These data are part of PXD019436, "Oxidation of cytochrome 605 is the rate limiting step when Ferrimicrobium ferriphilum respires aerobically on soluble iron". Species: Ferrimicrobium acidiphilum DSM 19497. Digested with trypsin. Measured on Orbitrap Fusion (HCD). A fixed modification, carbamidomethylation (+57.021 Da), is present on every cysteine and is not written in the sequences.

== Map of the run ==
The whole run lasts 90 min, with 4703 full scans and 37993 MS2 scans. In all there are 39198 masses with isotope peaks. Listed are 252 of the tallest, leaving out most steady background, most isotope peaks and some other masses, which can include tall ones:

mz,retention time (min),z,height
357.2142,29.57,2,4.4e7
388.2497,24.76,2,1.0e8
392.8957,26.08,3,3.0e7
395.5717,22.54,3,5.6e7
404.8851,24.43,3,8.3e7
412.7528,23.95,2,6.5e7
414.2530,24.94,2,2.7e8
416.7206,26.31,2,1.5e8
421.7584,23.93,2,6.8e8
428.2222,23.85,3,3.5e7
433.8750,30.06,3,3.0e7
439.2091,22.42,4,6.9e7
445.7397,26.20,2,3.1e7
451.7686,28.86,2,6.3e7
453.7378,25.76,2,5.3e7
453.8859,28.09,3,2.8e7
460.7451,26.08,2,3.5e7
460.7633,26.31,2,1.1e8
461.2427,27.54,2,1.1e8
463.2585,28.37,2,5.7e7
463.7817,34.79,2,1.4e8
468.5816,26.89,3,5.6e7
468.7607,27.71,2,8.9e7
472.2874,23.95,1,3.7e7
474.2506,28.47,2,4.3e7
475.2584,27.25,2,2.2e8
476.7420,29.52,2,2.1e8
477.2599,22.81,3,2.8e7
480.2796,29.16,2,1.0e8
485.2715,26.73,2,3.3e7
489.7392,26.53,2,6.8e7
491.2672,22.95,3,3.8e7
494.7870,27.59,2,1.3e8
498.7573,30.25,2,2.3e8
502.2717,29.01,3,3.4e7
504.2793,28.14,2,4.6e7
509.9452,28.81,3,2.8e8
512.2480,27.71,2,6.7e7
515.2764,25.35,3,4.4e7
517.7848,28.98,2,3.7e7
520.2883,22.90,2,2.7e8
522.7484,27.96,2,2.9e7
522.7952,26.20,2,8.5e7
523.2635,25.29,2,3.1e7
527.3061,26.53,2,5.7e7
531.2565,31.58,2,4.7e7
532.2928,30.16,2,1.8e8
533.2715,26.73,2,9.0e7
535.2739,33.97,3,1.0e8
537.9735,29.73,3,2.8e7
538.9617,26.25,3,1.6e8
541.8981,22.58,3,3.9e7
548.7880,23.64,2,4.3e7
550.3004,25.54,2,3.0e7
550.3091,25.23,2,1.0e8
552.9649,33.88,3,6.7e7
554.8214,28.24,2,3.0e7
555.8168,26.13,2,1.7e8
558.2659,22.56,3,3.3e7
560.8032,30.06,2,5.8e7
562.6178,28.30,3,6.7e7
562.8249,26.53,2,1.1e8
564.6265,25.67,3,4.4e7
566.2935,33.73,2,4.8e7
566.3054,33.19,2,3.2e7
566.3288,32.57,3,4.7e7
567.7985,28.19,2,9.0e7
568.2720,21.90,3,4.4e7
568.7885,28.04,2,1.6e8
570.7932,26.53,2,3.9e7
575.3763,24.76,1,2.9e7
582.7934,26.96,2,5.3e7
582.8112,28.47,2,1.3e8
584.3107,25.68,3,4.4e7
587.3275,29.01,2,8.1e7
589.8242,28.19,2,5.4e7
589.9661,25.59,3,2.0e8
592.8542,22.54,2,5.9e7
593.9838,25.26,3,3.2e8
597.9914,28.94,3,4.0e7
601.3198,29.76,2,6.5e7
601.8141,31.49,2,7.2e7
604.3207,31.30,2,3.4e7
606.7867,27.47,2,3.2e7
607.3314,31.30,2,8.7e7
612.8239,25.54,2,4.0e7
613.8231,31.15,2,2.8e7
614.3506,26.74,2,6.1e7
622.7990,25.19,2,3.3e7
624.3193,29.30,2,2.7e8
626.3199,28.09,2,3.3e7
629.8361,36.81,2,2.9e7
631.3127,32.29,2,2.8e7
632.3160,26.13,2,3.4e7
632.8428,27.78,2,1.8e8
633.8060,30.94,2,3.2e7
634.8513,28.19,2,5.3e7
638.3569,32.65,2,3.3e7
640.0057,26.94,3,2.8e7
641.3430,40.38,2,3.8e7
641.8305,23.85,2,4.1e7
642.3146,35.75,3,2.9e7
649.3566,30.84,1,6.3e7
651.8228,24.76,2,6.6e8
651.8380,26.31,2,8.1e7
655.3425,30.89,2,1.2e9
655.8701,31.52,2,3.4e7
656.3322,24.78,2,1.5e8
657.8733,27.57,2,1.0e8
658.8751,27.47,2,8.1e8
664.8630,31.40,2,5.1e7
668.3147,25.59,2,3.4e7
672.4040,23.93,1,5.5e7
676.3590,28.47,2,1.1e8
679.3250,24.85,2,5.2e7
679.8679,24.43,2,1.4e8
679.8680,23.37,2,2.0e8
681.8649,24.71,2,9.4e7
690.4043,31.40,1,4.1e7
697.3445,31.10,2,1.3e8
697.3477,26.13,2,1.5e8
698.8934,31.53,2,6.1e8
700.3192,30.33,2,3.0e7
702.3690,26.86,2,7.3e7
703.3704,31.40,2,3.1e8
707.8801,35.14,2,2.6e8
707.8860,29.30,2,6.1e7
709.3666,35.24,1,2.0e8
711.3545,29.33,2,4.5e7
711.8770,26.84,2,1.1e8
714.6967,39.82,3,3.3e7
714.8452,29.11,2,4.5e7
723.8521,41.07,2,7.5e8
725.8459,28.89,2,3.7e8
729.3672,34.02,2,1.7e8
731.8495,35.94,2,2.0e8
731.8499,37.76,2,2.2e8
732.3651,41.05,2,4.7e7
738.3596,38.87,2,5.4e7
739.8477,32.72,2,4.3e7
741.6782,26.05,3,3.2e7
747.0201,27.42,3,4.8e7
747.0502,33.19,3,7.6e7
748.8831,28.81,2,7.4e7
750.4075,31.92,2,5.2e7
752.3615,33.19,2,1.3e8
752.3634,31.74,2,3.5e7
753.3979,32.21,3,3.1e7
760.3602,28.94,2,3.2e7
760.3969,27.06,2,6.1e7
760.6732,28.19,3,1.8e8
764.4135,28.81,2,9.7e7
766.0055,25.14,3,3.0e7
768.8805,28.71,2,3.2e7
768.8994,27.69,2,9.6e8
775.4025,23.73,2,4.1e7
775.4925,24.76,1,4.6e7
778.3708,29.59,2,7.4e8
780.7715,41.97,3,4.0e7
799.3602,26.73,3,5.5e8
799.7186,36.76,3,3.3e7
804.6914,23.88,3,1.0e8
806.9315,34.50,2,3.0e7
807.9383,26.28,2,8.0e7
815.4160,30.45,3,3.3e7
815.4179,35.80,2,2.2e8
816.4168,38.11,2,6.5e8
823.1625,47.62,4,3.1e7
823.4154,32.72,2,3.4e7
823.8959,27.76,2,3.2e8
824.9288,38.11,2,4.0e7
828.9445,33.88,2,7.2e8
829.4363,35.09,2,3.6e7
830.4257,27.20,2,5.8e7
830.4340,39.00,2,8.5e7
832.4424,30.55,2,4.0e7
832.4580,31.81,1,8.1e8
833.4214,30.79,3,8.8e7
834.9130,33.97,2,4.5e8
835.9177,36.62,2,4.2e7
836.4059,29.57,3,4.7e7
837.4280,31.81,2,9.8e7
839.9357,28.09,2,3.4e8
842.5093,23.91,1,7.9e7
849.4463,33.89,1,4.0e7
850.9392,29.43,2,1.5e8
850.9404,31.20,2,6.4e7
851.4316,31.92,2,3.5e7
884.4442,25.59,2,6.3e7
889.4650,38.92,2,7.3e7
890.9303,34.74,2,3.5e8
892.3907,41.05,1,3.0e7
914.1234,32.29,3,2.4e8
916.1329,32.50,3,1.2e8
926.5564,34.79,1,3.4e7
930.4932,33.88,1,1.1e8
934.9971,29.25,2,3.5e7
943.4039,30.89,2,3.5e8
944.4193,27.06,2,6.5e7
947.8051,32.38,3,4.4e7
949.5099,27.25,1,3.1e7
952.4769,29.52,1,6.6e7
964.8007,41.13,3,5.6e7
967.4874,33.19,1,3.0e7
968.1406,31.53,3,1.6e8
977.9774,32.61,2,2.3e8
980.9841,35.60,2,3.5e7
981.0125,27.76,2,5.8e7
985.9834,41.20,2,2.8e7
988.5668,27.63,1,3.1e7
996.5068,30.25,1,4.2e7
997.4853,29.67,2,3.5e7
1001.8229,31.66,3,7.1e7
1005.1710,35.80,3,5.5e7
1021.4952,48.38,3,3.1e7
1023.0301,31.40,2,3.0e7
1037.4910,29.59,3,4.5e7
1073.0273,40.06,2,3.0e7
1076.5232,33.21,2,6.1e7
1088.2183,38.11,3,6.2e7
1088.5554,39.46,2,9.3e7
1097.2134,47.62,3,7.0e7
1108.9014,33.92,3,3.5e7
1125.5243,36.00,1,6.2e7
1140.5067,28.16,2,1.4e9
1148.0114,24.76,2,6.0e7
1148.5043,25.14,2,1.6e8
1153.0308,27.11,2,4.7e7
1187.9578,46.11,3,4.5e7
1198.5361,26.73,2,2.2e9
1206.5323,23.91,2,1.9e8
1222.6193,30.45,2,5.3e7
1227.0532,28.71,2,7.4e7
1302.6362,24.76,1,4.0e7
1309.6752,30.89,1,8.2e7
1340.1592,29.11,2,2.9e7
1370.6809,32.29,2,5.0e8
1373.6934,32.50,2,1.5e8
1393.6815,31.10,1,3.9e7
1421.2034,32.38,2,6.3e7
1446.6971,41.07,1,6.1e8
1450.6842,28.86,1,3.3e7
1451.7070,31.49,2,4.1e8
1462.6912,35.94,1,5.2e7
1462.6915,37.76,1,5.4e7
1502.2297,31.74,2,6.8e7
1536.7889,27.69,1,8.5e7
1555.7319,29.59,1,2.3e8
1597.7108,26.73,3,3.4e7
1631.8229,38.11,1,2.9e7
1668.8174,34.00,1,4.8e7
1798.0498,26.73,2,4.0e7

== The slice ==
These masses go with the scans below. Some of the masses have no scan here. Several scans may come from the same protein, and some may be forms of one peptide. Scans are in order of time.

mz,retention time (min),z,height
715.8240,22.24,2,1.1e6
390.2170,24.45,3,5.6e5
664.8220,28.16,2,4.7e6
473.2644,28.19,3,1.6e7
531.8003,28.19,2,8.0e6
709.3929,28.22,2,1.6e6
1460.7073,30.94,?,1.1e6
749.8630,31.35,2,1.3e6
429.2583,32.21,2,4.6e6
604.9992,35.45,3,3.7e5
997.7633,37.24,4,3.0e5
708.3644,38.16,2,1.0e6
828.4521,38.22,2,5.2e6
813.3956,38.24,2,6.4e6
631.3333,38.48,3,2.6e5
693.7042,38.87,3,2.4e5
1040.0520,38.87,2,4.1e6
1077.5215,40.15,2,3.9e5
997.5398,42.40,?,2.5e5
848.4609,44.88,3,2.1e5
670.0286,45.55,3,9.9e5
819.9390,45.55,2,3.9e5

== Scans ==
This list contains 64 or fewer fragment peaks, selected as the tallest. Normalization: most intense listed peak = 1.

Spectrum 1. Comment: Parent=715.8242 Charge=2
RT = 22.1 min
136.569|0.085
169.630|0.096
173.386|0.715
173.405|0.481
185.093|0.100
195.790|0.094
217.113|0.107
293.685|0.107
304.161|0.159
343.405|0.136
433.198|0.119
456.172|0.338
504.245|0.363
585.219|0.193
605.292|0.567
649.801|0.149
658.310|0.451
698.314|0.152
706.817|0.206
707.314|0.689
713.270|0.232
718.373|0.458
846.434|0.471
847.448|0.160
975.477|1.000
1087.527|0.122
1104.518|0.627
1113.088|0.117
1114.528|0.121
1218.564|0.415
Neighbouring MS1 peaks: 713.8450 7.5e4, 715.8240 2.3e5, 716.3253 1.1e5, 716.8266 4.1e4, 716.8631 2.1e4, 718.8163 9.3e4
Ions assigned: y2 +ER = 304.16; y3 +Q(deam) = 433.20; y4 +A = 504.25; y5 +T = 605.29; y6 +L = 718.37; y7 +Q = 846.43; y8 +E = 975.48; y9 +E = 1104.52; y10 +N = 1218.56; y11++ +P = 658.31; b4 = 456.17; b5 +E = 585.22; b6 +Q = 713.27; y11-NH3++ = 649.80; a2 = 185.09; precursor-H2O++ = 706.82; precursor-NH3++ = 707.31
Candidate peptides:
- DPNEEQLTAQ(deam)ER: 0.98

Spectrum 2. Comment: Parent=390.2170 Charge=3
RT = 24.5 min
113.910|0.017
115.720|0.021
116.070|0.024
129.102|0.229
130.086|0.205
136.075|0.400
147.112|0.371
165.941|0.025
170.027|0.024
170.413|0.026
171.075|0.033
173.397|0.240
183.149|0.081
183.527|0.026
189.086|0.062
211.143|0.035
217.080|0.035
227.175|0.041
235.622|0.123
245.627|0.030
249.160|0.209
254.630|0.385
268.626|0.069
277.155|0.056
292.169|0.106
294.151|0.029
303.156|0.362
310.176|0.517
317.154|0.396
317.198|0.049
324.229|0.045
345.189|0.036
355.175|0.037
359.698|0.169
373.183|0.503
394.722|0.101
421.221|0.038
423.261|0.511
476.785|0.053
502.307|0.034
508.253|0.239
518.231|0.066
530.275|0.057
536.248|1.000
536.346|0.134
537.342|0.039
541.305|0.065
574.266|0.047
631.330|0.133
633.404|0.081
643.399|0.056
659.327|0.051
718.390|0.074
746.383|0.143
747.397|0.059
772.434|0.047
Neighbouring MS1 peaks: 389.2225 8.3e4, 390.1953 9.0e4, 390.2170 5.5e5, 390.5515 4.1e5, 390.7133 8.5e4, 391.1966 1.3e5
Ions assigned: y1 +K = 147.11; y2 +Y = 310.18; y3 +L = 423.26; y4 +I = 536.35; y5 +P = 633.40; y5++ = 317.20; y7++ +RY = 476.79; y8++ +E = 541.31; b2 +SE = 217.08; b3 +R = 373.18; b4 +Y = 536.25; b4++ = 268.63; b5++ +P = 317.15; b6 +I = 746.38; y1-H2O = 129.10; y1-NH3 = 130.09; b3-H2O = 355.18; b4-H2O = 518.23; a2 = 189.09; a3 = 345.19; a4 = 508.25; a6 = 718.39; internal PI-CO = 183.15; internal PI = 211.14; internal IL = 227.18; internal LY-CO = 249.16; internal LY = 277.16; internal PIL = 324.23; immonium Y = 136.08
Candidate peptides:
- SERYPILYK: 0.99

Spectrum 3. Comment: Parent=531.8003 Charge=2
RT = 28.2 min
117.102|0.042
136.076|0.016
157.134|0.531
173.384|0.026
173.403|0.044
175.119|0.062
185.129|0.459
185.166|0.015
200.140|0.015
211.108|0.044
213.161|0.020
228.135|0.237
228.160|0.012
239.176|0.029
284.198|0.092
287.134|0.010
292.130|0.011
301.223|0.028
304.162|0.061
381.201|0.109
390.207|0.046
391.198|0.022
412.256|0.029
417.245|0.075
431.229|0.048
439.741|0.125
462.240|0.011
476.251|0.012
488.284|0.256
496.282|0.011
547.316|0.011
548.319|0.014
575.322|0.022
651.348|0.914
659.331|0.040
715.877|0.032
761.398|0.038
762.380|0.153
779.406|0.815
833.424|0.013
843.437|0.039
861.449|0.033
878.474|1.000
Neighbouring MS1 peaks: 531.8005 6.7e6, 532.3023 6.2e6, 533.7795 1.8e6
Ions assigned: y1 +R = 175.12; y2 +E = 304.16; y3 +L = 417.25; y4 +A = 488.28; y5 +Y = 651.35; y6 +Q = 779.41; y6++ = 390.21; y7 +V = 878.47; y7++ = 439.74; y8++ +I = 496.28; b2 +AI = 185.13; b3 +V = 284.20; b4 +Q = 412.26; b5 +Y = 575.32; y2-NH3 = 287.13; y6-H2O = 761.40; y6-NH3 = 762.38; y6-H2O++ = 381.20; y7-NH3 = 861.45; y7-NH3++ = 431.23; a2 = 157.13; internal IV-CO = 185.17; internal VQ-CO = 200.14; internal IV = 213.16; internal VQ = 228.14; internal QY = 292.13; internal VQY = 391.20; internal QYAL = 476.25; immonium Y = 136.08
Candidate peptides:
- AIVQYALER: 0.99

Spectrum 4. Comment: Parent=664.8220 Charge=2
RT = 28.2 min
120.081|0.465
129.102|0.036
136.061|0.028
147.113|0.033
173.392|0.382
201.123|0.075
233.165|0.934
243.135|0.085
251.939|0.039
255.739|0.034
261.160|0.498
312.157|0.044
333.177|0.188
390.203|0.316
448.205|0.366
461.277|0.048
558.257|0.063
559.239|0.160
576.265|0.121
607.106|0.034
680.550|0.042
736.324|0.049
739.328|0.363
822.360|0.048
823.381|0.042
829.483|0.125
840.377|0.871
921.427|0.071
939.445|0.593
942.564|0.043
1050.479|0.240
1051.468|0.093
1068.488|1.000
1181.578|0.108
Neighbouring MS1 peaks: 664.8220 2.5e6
Ions assigned: y1 +K = 147.11; y3 +GE = 333.18; y4 +N(deam) = 448.21; y5 +Q = 576.27; y6 +Y = 739.33; y7 +T = 840.38; y8 +V = 939.45; y9 +E = 1068.49; y10 +L = 1181.58; b2 +FL = 261.16; b3 +E = 390.20; y1-H2O = 129.10; y5-H2O = 558.26; y5-NH3 = 559.24; y7-H2O = 822.36; y8-H2O = 921.43; y9-H2O = 1050.48; y9-NH3 = 1051.47; a2 = 233.17; internal VT = 201.12; internal LE = 243.14; immonium F = 120.08
Candidate peptides:
- FLEVTYQN(deam)GEK: 0.99

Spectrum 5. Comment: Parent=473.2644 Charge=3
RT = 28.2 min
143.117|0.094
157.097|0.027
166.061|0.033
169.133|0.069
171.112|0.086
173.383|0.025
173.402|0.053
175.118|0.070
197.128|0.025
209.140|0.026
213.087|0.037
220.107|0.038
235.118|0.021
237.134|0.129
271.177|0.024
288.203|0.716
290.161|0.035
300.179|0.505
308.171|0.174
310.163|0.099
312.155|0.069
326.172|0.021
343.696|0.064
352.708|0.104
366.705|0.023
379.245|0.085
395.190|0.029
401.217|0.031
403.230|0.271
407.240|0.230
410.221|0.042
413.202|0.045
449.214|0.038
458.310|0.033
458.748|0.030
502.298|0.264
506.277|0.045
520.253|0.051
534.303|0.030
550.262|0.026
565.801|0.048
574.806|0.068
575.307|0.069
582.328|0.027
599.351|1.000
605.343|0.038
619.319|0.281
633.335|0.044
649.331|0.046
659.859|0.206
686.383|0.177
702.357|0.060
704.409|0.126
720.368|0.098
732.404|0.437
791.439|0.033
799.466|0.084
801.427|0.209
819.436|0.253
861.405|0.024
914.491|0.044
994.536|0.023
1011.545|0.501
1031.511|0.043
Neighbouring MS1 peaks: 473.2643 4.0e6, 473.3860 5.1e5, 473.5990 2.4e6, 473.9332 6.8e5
Ions assigned: y1 +R = 175.12; y2 +L = 288.20; y3 +D = 403.23; y4 +V = 502.30; y5 +P = 599.35; y5++ = 300.18; y6 +S = 686.38; y6++ = 343.70; y7 +I = 799.47; y8 +D = 914.49; y9 +P = 1011.55; y9++ = 506.28; y10++ +H = 574.81; y12++ +AV = 659.86; b2 +VA = 171.11; b4 +VH = 407.24; b6 +PD = 619.32; b6++ = 310.16; b7 +I = 732.40; b7++ = 366.71; b8 +S = 819.44; b8++ = 410.22; b9++ +P = 458.75; b11++ +VD = 565.80; y2-NH3 = 271.18; y5-NH3 = 582.33; b8-H2O = 801.43; b8-H2O++ = 401.22; a2 = 143.12; a4 = 379.25; a7 = 704.41; a8 = 791.44; internal PV-CO = 169.13; internal PV = 197.13; internal VH-CO = 209.14; internal PD = 213.09; internal HP = 235.12; internal VH = 237.13; internal AVH = 308.17; internal PVD = 312.16; internal PDI = 326.17; internal PDIS = 413.20; internal VHPD = 449.21; y10++ isotope = 575.31
Candidate peptides:
- VAVHPDISPVDLR: 0.99

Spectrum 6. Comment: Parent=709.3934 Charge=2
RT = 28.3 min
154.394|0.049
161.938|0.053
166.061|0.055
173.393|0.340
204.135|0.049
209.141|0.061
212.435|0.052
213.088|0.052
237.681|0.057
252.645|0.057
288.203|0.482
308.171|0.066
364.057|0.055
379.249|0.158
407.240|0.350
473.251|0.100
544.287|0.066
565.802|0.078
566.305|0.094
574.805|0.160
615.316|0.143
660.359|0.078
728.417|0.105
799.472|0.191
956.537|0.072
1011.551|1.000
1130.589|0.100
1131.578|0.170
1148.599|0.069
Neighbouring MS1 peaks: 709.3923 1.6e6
Same neutral mass as scan 5, in a different charge state and at about the same time. Recurring here: that scan's b4, b11++, y2, y7, y9 and y10++.
Ions assigned: y2 +LR = 288.20; y7 = 799.47; y9 +PD = 1011.55; y10 +H = 1148.60; y10++ = 574.81; b4 = 407.24; b11 = 1130.59; b11++ = 565.80; y10-NH3 = 1131.58; a4 = 379.25; internal PD = 213.09; internal AVH = 308.17; b11++ isotope = 566.31
Candidate peptides:
- VAVHPDISPVDLR: 0.90

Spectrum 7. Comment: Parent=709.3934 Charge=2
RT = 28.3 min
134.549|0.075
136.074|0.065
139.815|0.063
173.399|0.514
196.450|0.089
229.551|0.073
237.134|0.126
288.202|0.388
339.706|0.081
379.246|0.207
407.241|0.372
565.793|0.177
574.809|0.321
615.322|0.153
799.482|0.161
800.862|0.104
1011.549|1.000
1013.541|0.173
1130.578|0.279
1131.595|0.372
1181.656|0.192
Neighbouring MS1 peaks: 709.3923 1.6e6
The same precursor as scan 6 and at about the same time. The peaks in common include scan 6's b4, b11, b11++, y2, y7, y9 and y10++.
Ions assigned: y2 +LR = 288.20; y7 = 799.48; y9 +PD = 1011.55; y10++ +H = 574.81; b4 = 407.24; b11 = 1130.58; b11++ = 565.79; y10-NH3 = 1131.60; a4 = 379.25; internal VH = 237.13
Candidate peptides:
- VAVHPDISPVDLR: 0.90

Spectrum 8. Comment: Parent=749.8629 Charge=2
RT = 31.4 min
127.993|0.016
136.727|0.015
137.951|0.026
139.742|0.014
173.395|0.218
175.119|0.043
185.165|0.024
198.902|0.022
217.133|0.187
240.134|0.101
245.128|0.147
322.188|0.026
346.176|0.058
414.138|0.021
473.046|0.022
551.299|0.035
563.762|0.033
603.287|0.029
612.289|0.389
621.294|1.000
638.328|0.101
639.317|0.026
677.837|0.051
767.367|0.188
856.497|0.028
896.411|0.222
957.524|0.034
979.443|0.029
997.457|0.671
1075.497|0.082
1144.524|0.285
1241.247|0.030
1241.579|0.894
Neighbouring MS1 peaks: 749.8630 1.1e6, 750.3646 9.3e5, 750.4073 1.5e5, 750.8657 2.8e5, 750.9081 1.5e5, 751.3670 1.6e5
Ions assigned: y1 +R = 175.12; y2 +F = 322.19; y4 +TQ = 551.30; y5 +S = 638.33; y6 +E = 767.37; y7 +Q(deam) = 896.41; y8 +T = 997.46; y9 +F = 1144.52; y10 +P = 1241.58; y10++ = 621.29; y11++ +I = 677.84; y8-H2O = 979.44; y9-H2O++ = 563.76; y10-H2O++ = 612.29; b3-H2O = 240.13; internal PF-CO = 217.13; internal PF = 245.13; internal PFT = 346.18
Candidate peptides:
- GSIPFTQ(deam)ESTQFR: 0.99

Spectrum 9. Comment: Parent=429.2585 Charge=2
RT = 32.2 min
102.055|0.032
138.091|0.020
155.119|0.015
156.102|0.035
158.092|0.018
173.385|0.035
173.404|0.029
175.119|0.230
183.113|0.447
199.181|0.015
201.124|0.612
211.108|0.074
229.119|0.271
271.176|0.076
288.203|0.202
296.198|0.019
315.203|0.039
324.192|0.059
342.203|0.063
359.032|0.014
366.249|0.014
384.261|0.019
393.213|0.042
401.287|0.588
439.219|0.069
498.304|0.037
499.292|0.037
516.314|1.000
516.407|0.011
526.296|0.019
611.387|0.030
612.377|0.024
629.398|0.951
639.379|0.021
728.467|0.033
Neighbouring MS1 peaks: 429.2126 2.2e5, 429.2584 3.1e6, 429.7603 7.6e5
Ions assigned: y1 +R = 175.12; y2 +L = 288.20; y4 +LD = 516.31; y5 +I = 629.40; y5++ = 315.20; b2 +DL = 229.12; b3 +I = 342.20; y1-NH3 = 158.09; y2-NH3 = 271.18; y4-H2O = 498.30; y4-NH3 = 499.29; y5-H2O = 611.39; y5-NH3 = 612.38; b2-H2O = 211.11; b3-H2O = 324.19; a2 = 201.12
Candidate peptides:
- DLILDLR: 0.50
- DLIDLLR: 0.45
These differ by one swap of neighbours.

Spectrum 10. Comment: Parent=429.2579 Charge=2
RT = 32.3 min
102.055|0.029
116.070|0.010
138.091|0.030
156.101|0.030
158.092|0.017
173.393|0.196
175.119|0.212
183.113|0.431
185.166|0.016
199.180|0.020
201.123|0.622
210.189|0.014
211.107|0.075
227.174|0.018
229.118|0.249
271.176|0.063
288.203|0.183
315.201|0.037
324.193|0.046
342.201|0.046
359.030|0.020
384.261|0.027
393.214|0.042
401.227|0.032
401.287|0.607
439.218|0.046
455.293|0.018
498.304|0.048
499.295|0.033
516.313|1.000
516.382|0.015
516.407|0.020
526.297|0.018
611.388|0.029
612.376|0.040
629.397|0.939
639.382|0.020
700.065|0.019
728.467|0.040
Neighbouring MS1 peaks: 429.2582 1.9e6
Ions assigned: y1 +R = 175.12; y2 +L = 288.20; y4 +LD = 516.31; y5 +I = 629.40; y5++ = 315.20; b2 +DL = 229.12; b3 +I = 342.20; y1-NH3 = 158.09; y2-NH3 = 271.18; y4-H2O = 498.30; y5-H2O = 611.39; y5-NH3 = 612.38; b2-H2O = 211.11; b3-H2O = 324.19; a2 = 201.12; internal LI-CO = 199.18; internal LI = 227.17
Candidate peptides:
- DLILDLR: 0.75
- DLIDLLR: 0.25
These differ by one swap of neighbours.

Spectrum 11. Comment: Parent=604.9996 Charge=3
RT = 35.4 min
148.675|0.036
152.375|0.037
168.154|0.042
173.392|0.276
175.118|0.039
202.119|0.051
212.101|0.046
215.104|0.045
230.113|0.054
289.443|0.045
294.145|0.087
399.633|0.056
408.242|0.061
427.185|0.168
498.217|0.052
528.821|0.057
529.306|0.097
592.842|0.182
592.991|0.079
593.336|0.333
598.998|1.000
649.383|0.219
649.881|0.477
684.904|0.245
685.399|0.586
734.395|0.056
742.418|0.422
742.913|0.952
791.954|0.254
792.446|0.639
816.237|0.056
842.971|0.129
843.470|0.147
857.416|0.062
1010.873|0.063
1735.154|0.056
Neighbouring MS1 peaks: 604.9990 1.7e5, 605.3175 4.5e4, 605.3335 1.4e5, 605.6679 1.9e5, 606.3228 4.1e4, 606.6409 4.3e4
Ions assigned: y1 +R = 175.12; y6++ = 408.24; y8++ +LE = 529.31; y9++ +Q = 593.34; y10++ +L = 649.88; y11++ +A = 685.40; y12++ +D = 742.91; y13++ +V = 792.45; y14++ +T = 842.97; b2 +QT = 230.11; y12-NH3++ = 734.40; b4-NH3 = 427.19; b5-NH3 = 498.22; a2 = 202.12; precursor-H2O+++ = 599.00; internal VD = 215.10; y14++ isotope = 843.47
Candidate peptides:
- QTVDALQLEIQ(deam)ELRR: 0.90

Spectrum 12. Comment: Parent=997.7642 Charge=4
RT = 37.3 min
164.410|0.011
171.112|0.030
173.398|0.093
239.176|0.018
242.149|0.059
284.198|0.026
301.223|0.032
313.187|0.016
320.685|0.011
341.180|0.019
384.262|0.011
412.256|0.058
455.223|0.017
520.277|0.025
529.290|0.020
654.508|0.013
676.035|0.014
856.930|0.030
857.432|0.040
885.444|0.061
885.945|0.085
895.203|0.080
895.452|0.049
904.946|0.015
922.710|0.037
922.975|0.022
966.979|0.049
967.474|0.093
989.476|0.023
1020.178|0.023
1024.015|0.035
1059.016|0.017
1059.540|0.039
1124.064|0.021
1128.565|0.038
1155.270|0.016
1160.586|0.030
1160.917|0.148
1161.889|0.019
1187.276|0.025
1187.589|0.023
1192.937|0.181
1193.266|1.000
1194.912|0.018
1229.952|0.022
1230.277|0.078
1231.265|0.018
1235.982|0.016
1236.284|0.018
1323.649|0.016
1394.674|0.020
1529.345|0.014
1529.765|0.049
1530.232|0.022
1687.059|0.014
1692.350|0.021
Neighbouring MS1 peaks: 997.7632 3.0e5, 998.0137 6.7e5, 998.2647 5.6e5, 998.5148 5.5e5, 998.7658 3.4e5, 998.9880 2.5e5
Ions assigned: y10++ = 529.29; y16++ = 856.93; y17++ +G = 885.44; y18++ +Y = 966.98; y33+++ = 1160.59; y34+++ +P = 1192.94; b2 +VA = 171.11; b3 +L = 284.20; b4 +Q = 412.26; y10-H2O++ = 520.28; a4 = 384.26; y16++ isotope = 857.43; y17++ isotope = 885.95; y18++ isotope = 967.47
Candidate peptides:
- VALQPPPLDGPKSEAELEALYGPNVTEDGIGGEEALRR: 0.60

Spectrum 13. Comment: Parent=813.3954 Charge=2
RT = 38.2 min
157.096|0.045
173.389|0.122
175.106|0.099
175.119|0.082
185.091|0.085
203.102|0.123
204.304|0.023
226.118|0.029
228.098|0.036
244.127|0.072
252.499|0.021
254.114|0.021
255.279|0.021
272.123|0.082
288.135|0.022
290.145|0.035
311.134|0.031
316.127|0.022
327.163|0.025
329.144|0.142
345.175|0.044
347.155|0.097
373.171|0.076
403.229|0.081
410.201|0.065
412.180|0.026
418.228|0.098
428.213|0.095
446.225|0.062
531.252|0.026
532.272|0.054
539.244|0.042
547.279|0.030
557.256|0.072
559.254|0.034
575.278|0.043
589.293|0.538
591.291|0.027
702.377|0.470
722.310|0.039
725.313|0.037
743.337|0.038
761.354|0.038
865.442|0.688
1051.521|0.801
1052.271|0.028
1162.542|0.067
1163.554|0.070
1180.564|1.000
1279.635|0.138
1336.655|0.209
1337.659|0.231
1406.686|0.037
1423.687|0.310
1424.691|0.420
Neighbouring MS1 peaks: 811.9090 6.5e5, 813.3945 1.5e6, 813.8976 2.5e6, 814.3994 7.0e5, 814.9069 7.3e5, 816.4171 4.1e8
Ions assigned: y1 +R = 175.12; y2 +D = 290.15; y3 +I = 403.23; y4 +E = 532.27; y5 +G = 589.29; y6 +L = 702.38; y7 +Y = 865.44; y8 +W = 1051.52; y9 +E = 1180.56; y10 +V = 1279.64; y12 +SG = 1423.69; b2 +TT = 203.10; b4 +SG = 347.16; b5 +V = 446.23; b7 +EW = 761.35; b12 = 1336.66; y9-H2O = 1162.54; y9-NH3 = 1163.55; b2-H2O = 185.09; b3-H2O = 272.12; b4-H2O = 329.14; b5-H2O = 428.21; b6-H2O = 557.26; b7-H2O = 743.34; a2 = 175.11; a5 = 418.23; internal GV = 157.10; internal SGV-H2O = 226.12; internal SGV = 244.13; internal EW-CO = 288.14; internal EW = 316.13; internal TSGV = 345.18; internal SGVE = 373.17; b12 isotope = 1337.66; y12 isotope = 1424.69
Candidate peptides:
- TTSGVEWYLGEIDR: 0.99

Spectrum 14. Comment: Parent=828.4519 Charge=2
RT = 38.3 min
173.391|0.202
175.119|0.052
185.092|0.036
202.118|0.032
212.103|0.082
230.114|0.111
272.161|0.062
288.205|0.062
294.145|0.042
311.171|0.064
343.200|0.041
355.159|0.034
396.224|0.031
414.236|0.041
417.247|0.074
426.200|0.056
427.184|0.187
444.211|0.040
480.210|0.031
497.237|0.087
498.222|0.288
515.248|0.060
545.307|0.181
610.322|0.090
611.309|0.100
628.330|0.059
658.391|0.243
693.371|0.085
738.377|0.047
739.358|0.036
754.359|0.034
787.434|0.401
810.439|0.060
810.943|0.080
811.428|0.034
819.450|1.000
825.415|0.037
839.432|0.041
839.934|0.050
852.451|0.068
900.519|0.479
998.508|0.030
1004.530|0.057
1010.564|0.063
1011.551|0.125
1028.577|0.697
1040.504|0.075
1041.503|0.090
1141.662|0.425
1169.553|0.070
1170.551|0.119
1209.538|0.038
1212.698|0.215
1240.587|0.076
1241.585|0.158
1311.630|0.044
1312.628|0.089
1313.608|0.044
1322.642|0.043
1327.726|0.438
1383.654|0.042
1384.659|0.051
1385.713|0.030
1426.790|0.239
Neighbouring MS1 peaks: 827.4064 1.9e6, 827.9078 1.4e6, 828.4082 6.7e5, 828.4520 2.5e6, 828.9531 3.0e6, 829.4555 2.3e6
Ions assigned: y1 +R = 175.12; y2 +L = 288.21; y3 +E = 417.25; y4 +Q = 545.31; y5 +I = 658.39; y6 +E = 787.43; y7 +L = 900.52; y8 +Q = 1028.58; y9 +L = 1141.66; y10 +A = 1212.70; y11 +D = 1327.73; y12 +V = 1426.79; b2 +QT = 230.11; b4 +VD = 444.21; b5 +A = 515.25; b6 +L = 628.33; y8-H2O = 1010.56; y8-NH3 = 1011.55; b2-H2O = 212.10; b3-H2O = 311.17; b4-H2O = 426.20; b4-NH3 = 427.18; b5-H2O = 497.24; b5-NH3 = 498.22; b6-H2O = 610.32; b6-NH3 = 611.31; b7-H2O = 738.38; b7-NH3 = 739.36; b8-NH3 = 852.45; a2 = 202.12; precursor-H2O++ = 819.45
Candidate peptides:
- QTVDALQLEIQELR: 0.99

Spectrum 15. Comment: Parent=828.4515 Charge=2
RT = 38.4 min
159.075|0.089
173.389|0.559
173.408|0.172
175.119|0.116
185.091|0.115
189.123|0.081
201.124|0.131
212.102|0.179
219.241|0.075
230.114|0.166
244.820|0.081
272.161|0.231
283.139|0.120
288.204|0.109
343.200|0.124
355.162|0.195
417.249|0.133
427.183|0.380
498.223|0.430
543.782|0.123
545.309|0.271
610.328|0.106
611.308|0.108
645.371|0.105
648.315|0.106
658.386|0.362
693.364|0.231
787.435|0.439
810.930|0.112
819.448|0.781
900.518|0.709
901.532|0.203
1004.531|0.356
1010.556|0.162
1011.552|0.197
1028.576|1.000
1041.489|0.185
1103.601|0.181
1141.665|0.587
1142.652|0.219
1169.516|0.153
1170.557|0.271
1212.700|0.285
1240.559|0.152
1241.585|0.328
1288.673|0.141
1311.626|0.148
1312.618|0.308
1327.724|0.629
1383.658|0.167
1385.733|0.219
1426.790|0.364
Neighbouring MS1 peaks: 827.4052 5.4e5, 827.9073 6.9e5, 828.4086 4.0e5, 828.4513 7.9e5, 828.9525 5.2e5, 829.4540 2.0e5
Same precursor as scan 14 and at about the same time. Shared peaks include scan 14's y5, y6, y7, y8, y9, y10, y11 and y12.
Ions assigned: y1 +R = 175.12; y2 +L = 288.20; y3 +E = 417.25; y4 +Q = 545.31; y5 +I = 658.39; y6 +E = 787.44; y7 +L = 900.52; y8 +Q = 1028.58; y9 +L = 1141.67; y10 +A = 1212.70; y11 +D = 1327.72; y12 +V = 1426.79; b2 +QT = 230.11; y8-H2O = 1010.56; y8-NH3 = 1011.55; b2-H2O = 212.10; b4-NH3 = 427.18; b5-NH3 = 498.22; b6-H2O = 610.33; b6-NH3 = 611.31; precursor-H2O++ = 819.45; internal TV = 201.12
Candidate peptides:
- QTVDALQLEIQELR: 0.99

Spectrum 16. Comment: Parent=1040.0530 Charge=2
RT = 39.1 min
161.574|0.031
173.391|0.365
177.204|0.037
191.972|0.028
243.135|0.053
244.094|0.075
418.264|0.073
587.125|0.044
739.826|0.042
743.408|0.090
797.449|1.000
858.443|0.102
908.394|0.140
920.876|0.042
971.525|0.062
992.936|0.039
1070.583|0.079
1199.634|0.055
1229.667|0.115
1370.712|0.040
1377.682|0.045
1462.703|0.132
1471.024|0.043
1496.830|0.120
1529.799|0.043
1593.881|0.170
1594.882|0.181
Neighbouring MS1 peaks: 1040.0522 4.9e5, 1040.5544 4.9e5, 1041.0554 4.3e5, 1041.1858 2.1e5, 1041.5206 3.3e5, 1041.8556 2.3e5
Ions assigned: y4 = 418.26; y11 = 1229.67; y14 +PGI = 1496.83; y15 +P = 1593.88; y15++ = 797.45; b2 +EI = 243.14; internal AGD = 244.09; y15 isotope = 1594.88
Candidate peptides:
- EIAGDPPGINQEDLLVSIAK: 0.90

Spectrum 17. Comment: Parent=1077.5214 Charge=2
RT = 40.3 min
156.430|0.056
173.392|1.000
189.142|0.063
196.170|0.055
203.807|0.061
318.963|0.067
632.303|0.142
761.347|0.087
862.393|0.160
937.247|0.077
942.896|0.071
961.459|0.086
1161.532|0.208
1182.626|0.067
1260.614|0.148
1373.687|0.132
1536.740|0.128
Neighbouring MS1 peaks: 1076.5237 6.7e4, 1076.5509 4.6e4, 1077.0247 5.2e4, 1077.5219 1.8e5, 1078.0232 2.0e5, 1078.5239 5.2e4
Ions assigned: y6 = 632.30; y7 +E = 761.35; y8 +T = 862.39; y9 +V = 961.46; y11 +Q(deam)A = 1161.53; y12 +V = 1260.61; y13 +L = 1373.69; y14 +Y = 1536.74
Candidate peptides:
- GAFVGGEYLVQ(deam)AVTEGPSESR: 0.85

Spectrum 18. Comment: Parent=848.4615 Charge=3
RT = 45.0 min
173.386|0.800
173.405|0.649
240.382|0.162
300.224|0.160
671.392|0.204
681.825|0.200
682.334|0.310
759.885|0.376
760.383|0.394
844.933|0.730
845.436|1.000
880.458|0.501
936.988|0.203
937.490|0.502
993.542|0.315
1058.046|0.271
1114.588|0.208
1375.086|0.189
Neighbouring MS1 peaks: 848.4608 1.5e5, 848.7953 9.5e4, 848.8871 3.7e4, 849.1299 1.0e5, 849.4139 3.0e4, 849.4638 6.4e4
Ions assigned: y14++ = 681.83; y15++ +R = 759.89; y17++ +GL = 844.93; y18++ +A = 880.46; y19++ +L = 936.99; y20++ +I = 993.54; y21++ +E = 1058.05; y22++ +L = 1114.59; b6 = 671.39; y15++ isotope = 760.38; y17++ isotope = 845.44
Candidate peptides:
- TTLLEILAGLRPPTSGSVDSGTTTR: 0.90

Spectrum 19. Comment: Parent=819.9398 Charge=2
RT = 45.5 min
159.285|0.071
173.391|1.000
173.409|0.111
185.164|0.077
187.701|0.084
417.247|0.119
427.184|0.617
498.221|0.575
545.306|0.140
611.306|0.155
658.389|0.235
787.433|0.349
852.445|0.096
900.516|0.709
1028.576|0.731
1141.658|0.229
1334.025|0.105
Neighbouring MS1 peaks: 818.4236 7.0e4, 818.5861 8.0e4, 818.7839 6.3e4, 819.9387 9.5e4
Against scan 15, this peptide measures about 17.02 Da lighter. The peaks in common include scan 15's y3, y4, y5, y6, y7, y8 and y9.
Ions assigned: y3 +ELR = 417.25; y4 +Q = 545.31; y5 +I = 658.39; y6 +E = 787.43; y7 +L = 900.52; y8 +Q = 1028.58; y9 +L = 1141.66; b4 = 427.18; b5 +A = 498.22; b6 +L = 611.31; b8 +QL = 852.45
Candidate peptides:
- (pyro)-QTVDALQLEIQELR: 0.99

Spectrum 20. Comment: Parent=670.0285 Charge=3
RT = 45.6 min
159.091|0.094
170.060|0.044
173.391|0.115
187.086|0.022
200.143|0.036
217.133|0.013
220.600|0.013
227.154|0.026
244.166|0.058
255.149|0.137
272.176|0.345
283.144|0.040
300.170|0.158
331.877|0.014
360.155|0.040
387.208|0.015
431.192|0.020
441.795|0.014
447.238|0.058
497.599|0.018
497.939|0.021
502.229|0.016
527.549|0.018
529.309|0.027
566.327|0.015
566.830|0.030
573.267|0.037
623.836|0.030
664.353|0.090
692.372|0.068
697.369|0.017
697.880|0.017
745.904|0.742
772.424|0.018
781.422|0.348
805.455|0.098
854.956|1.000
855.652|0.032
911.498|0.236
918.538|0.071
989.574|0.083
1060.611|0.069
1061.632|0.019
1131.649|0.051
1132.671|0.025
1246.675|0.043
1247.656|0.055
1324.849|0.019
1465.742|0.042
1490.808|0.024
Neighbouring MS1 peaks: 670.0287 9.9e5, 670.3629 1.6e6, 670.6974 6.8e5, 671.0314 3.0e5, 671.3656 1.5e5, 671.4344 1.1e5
Ions assigned: y2 +PK = 244.17; y4 +RE = 529.31; y5 +Y = 692.37; y6 +L = 805.46; y7 +I = 918.54; y8 +A = 989.57; y9 +A = 1060.61; y10 +A = 1131.65; y10++ = 566.33; y11 +D = 1246.68; y11++ = 623.84; y12++ +F = 697.37; y13 +P = 1490.81; y13++ = 745.90; y14++ +A = 781.42; y15++ +F = 854.96; y16++ +L = 911.50; b2 +WL = 300.17; b3 +F = 447.24; a2 = 272.18; precursor-NH3+++ = 664.35; internal PFD = 360.16; internal APFD = 431.19; internal PFDAA = 502.23; internal PFDAAA = 573.27; immonium W = 159.09
Candidate peptides:
- WLFAPFDAAAILYREPK: 0.99

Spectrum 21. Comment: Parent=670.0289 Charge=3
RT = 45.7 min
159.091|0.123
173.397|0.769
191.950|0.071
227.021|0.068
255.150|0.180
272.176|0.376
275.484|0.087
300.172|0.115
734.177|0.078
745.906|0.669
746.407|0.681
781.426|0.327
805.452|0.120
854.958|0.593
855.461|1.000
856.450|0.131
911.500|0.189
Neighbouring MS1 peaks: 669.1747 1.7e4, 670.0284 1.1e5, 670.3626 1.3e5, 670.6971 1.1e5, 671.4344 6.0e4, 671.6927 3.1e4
The same precursor as scan 20 and at about the same time. Shared peaks include that scan's b2, y6, y13++, y14++, y15++ and y16++.
Ions assigned: y6 = 805.45; y13++ = 745.91; y14++ +A = 781.43; y15++ +F = 854.96; y16++ +L = 911.50; b2 +WL = 300.17; a2 = 272.18; immonium W = 159.09; y13++ isotope = 746.41; y15++ isotope = 855.46
Candidate peptides:
- WLFAPFDAAAILYREPK: 0.90

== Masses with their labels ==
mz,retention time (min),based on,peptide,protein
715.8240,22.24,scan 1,DPNEEQLTAQ(deam)ER,mpa
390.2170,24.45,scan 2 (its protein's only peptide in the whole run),SERYPILYK,paaZ2 (rests on one peptide)
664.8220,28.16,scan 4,FLEVTYQN(deam)GEK,mpa
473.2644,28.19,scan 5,VAVHPDISPVDLR,mpa
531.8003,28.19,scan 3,AIVQYALER,ddc
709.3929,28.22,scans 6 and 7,VAVHPDISPVDLR,mpa
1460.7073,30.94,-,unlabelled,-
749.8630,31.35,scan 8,GSIPFTQ(deam)ESTQFR,paaG2
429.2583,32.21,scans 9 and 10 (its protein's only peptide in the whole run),DLILDLR (uncertain),"Succinate dehydrogenase/fumarate reductase iron-sulfur subunit (A0A0D8FUQ9), if the peptide is right (rests on one peptide)"
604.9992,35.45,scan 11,QTVDALQLEIQ(deam)ELRR,mpa
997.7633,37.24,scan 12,VALQPPPLDGPKSEAELEALYGPNVTEDGIGGEEALRR (uncertain),"ddc, if the peptide is right"
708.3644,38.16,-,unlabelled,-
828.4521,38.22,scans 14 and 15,QTVDALQLEIQELR,mpa
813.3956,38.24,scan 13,TTSGVEWYLGEIDR,tsaD1
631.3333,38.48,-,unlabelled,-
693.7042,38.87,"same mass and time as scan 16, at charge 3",EIAGDPPGINQEDLLVSIAK,mpa
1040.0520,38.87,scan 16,EIAGDPPGINQEDLLVSIAK,mpa
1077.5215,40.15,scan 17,GAFVGGEYLVQ(deam)AVTEGPSESR,tsaD1
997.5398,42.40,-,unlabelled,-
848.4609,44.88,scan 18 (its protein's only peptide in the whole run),TTLLEILAGLRPPTSGSVDSGTTTR,yjjK (rests on one peptide)
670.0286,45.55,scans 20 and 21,WLFAPFDAAAILYREPK,ddc
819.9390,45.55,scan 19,(pyro)-QTVDALQLEIQELR,mpa

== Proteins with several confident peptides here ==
- Scans 1, 4, 5, 6, 7, 11, 14, 15, 16 and 19: 6 peptides of AAA ATPase forming ring-shaped complexes (mpa, A0A0D8FXC0). These scans cover residues 6-32, 116-128, 468-478 and 507-526 of its 582 residues.
- Scans 3, 20 and 21: 2 peptides of L-2,4-diaminobutyrate decarboxylase (ddc, A0A0D8FQK6). These scans cover residues 14-22 and 289-305 of its 458 residues. Scan 12 may belong here too.
- Scans 13 and 17: 2 peptides of 4-(Hydroxymethyl)benzenesulfonate dehydrogenase TsaD1 (tsaD1, A0A0D8FVS9). These scans cover residues 128-141 and 477-497 of its 512 residues.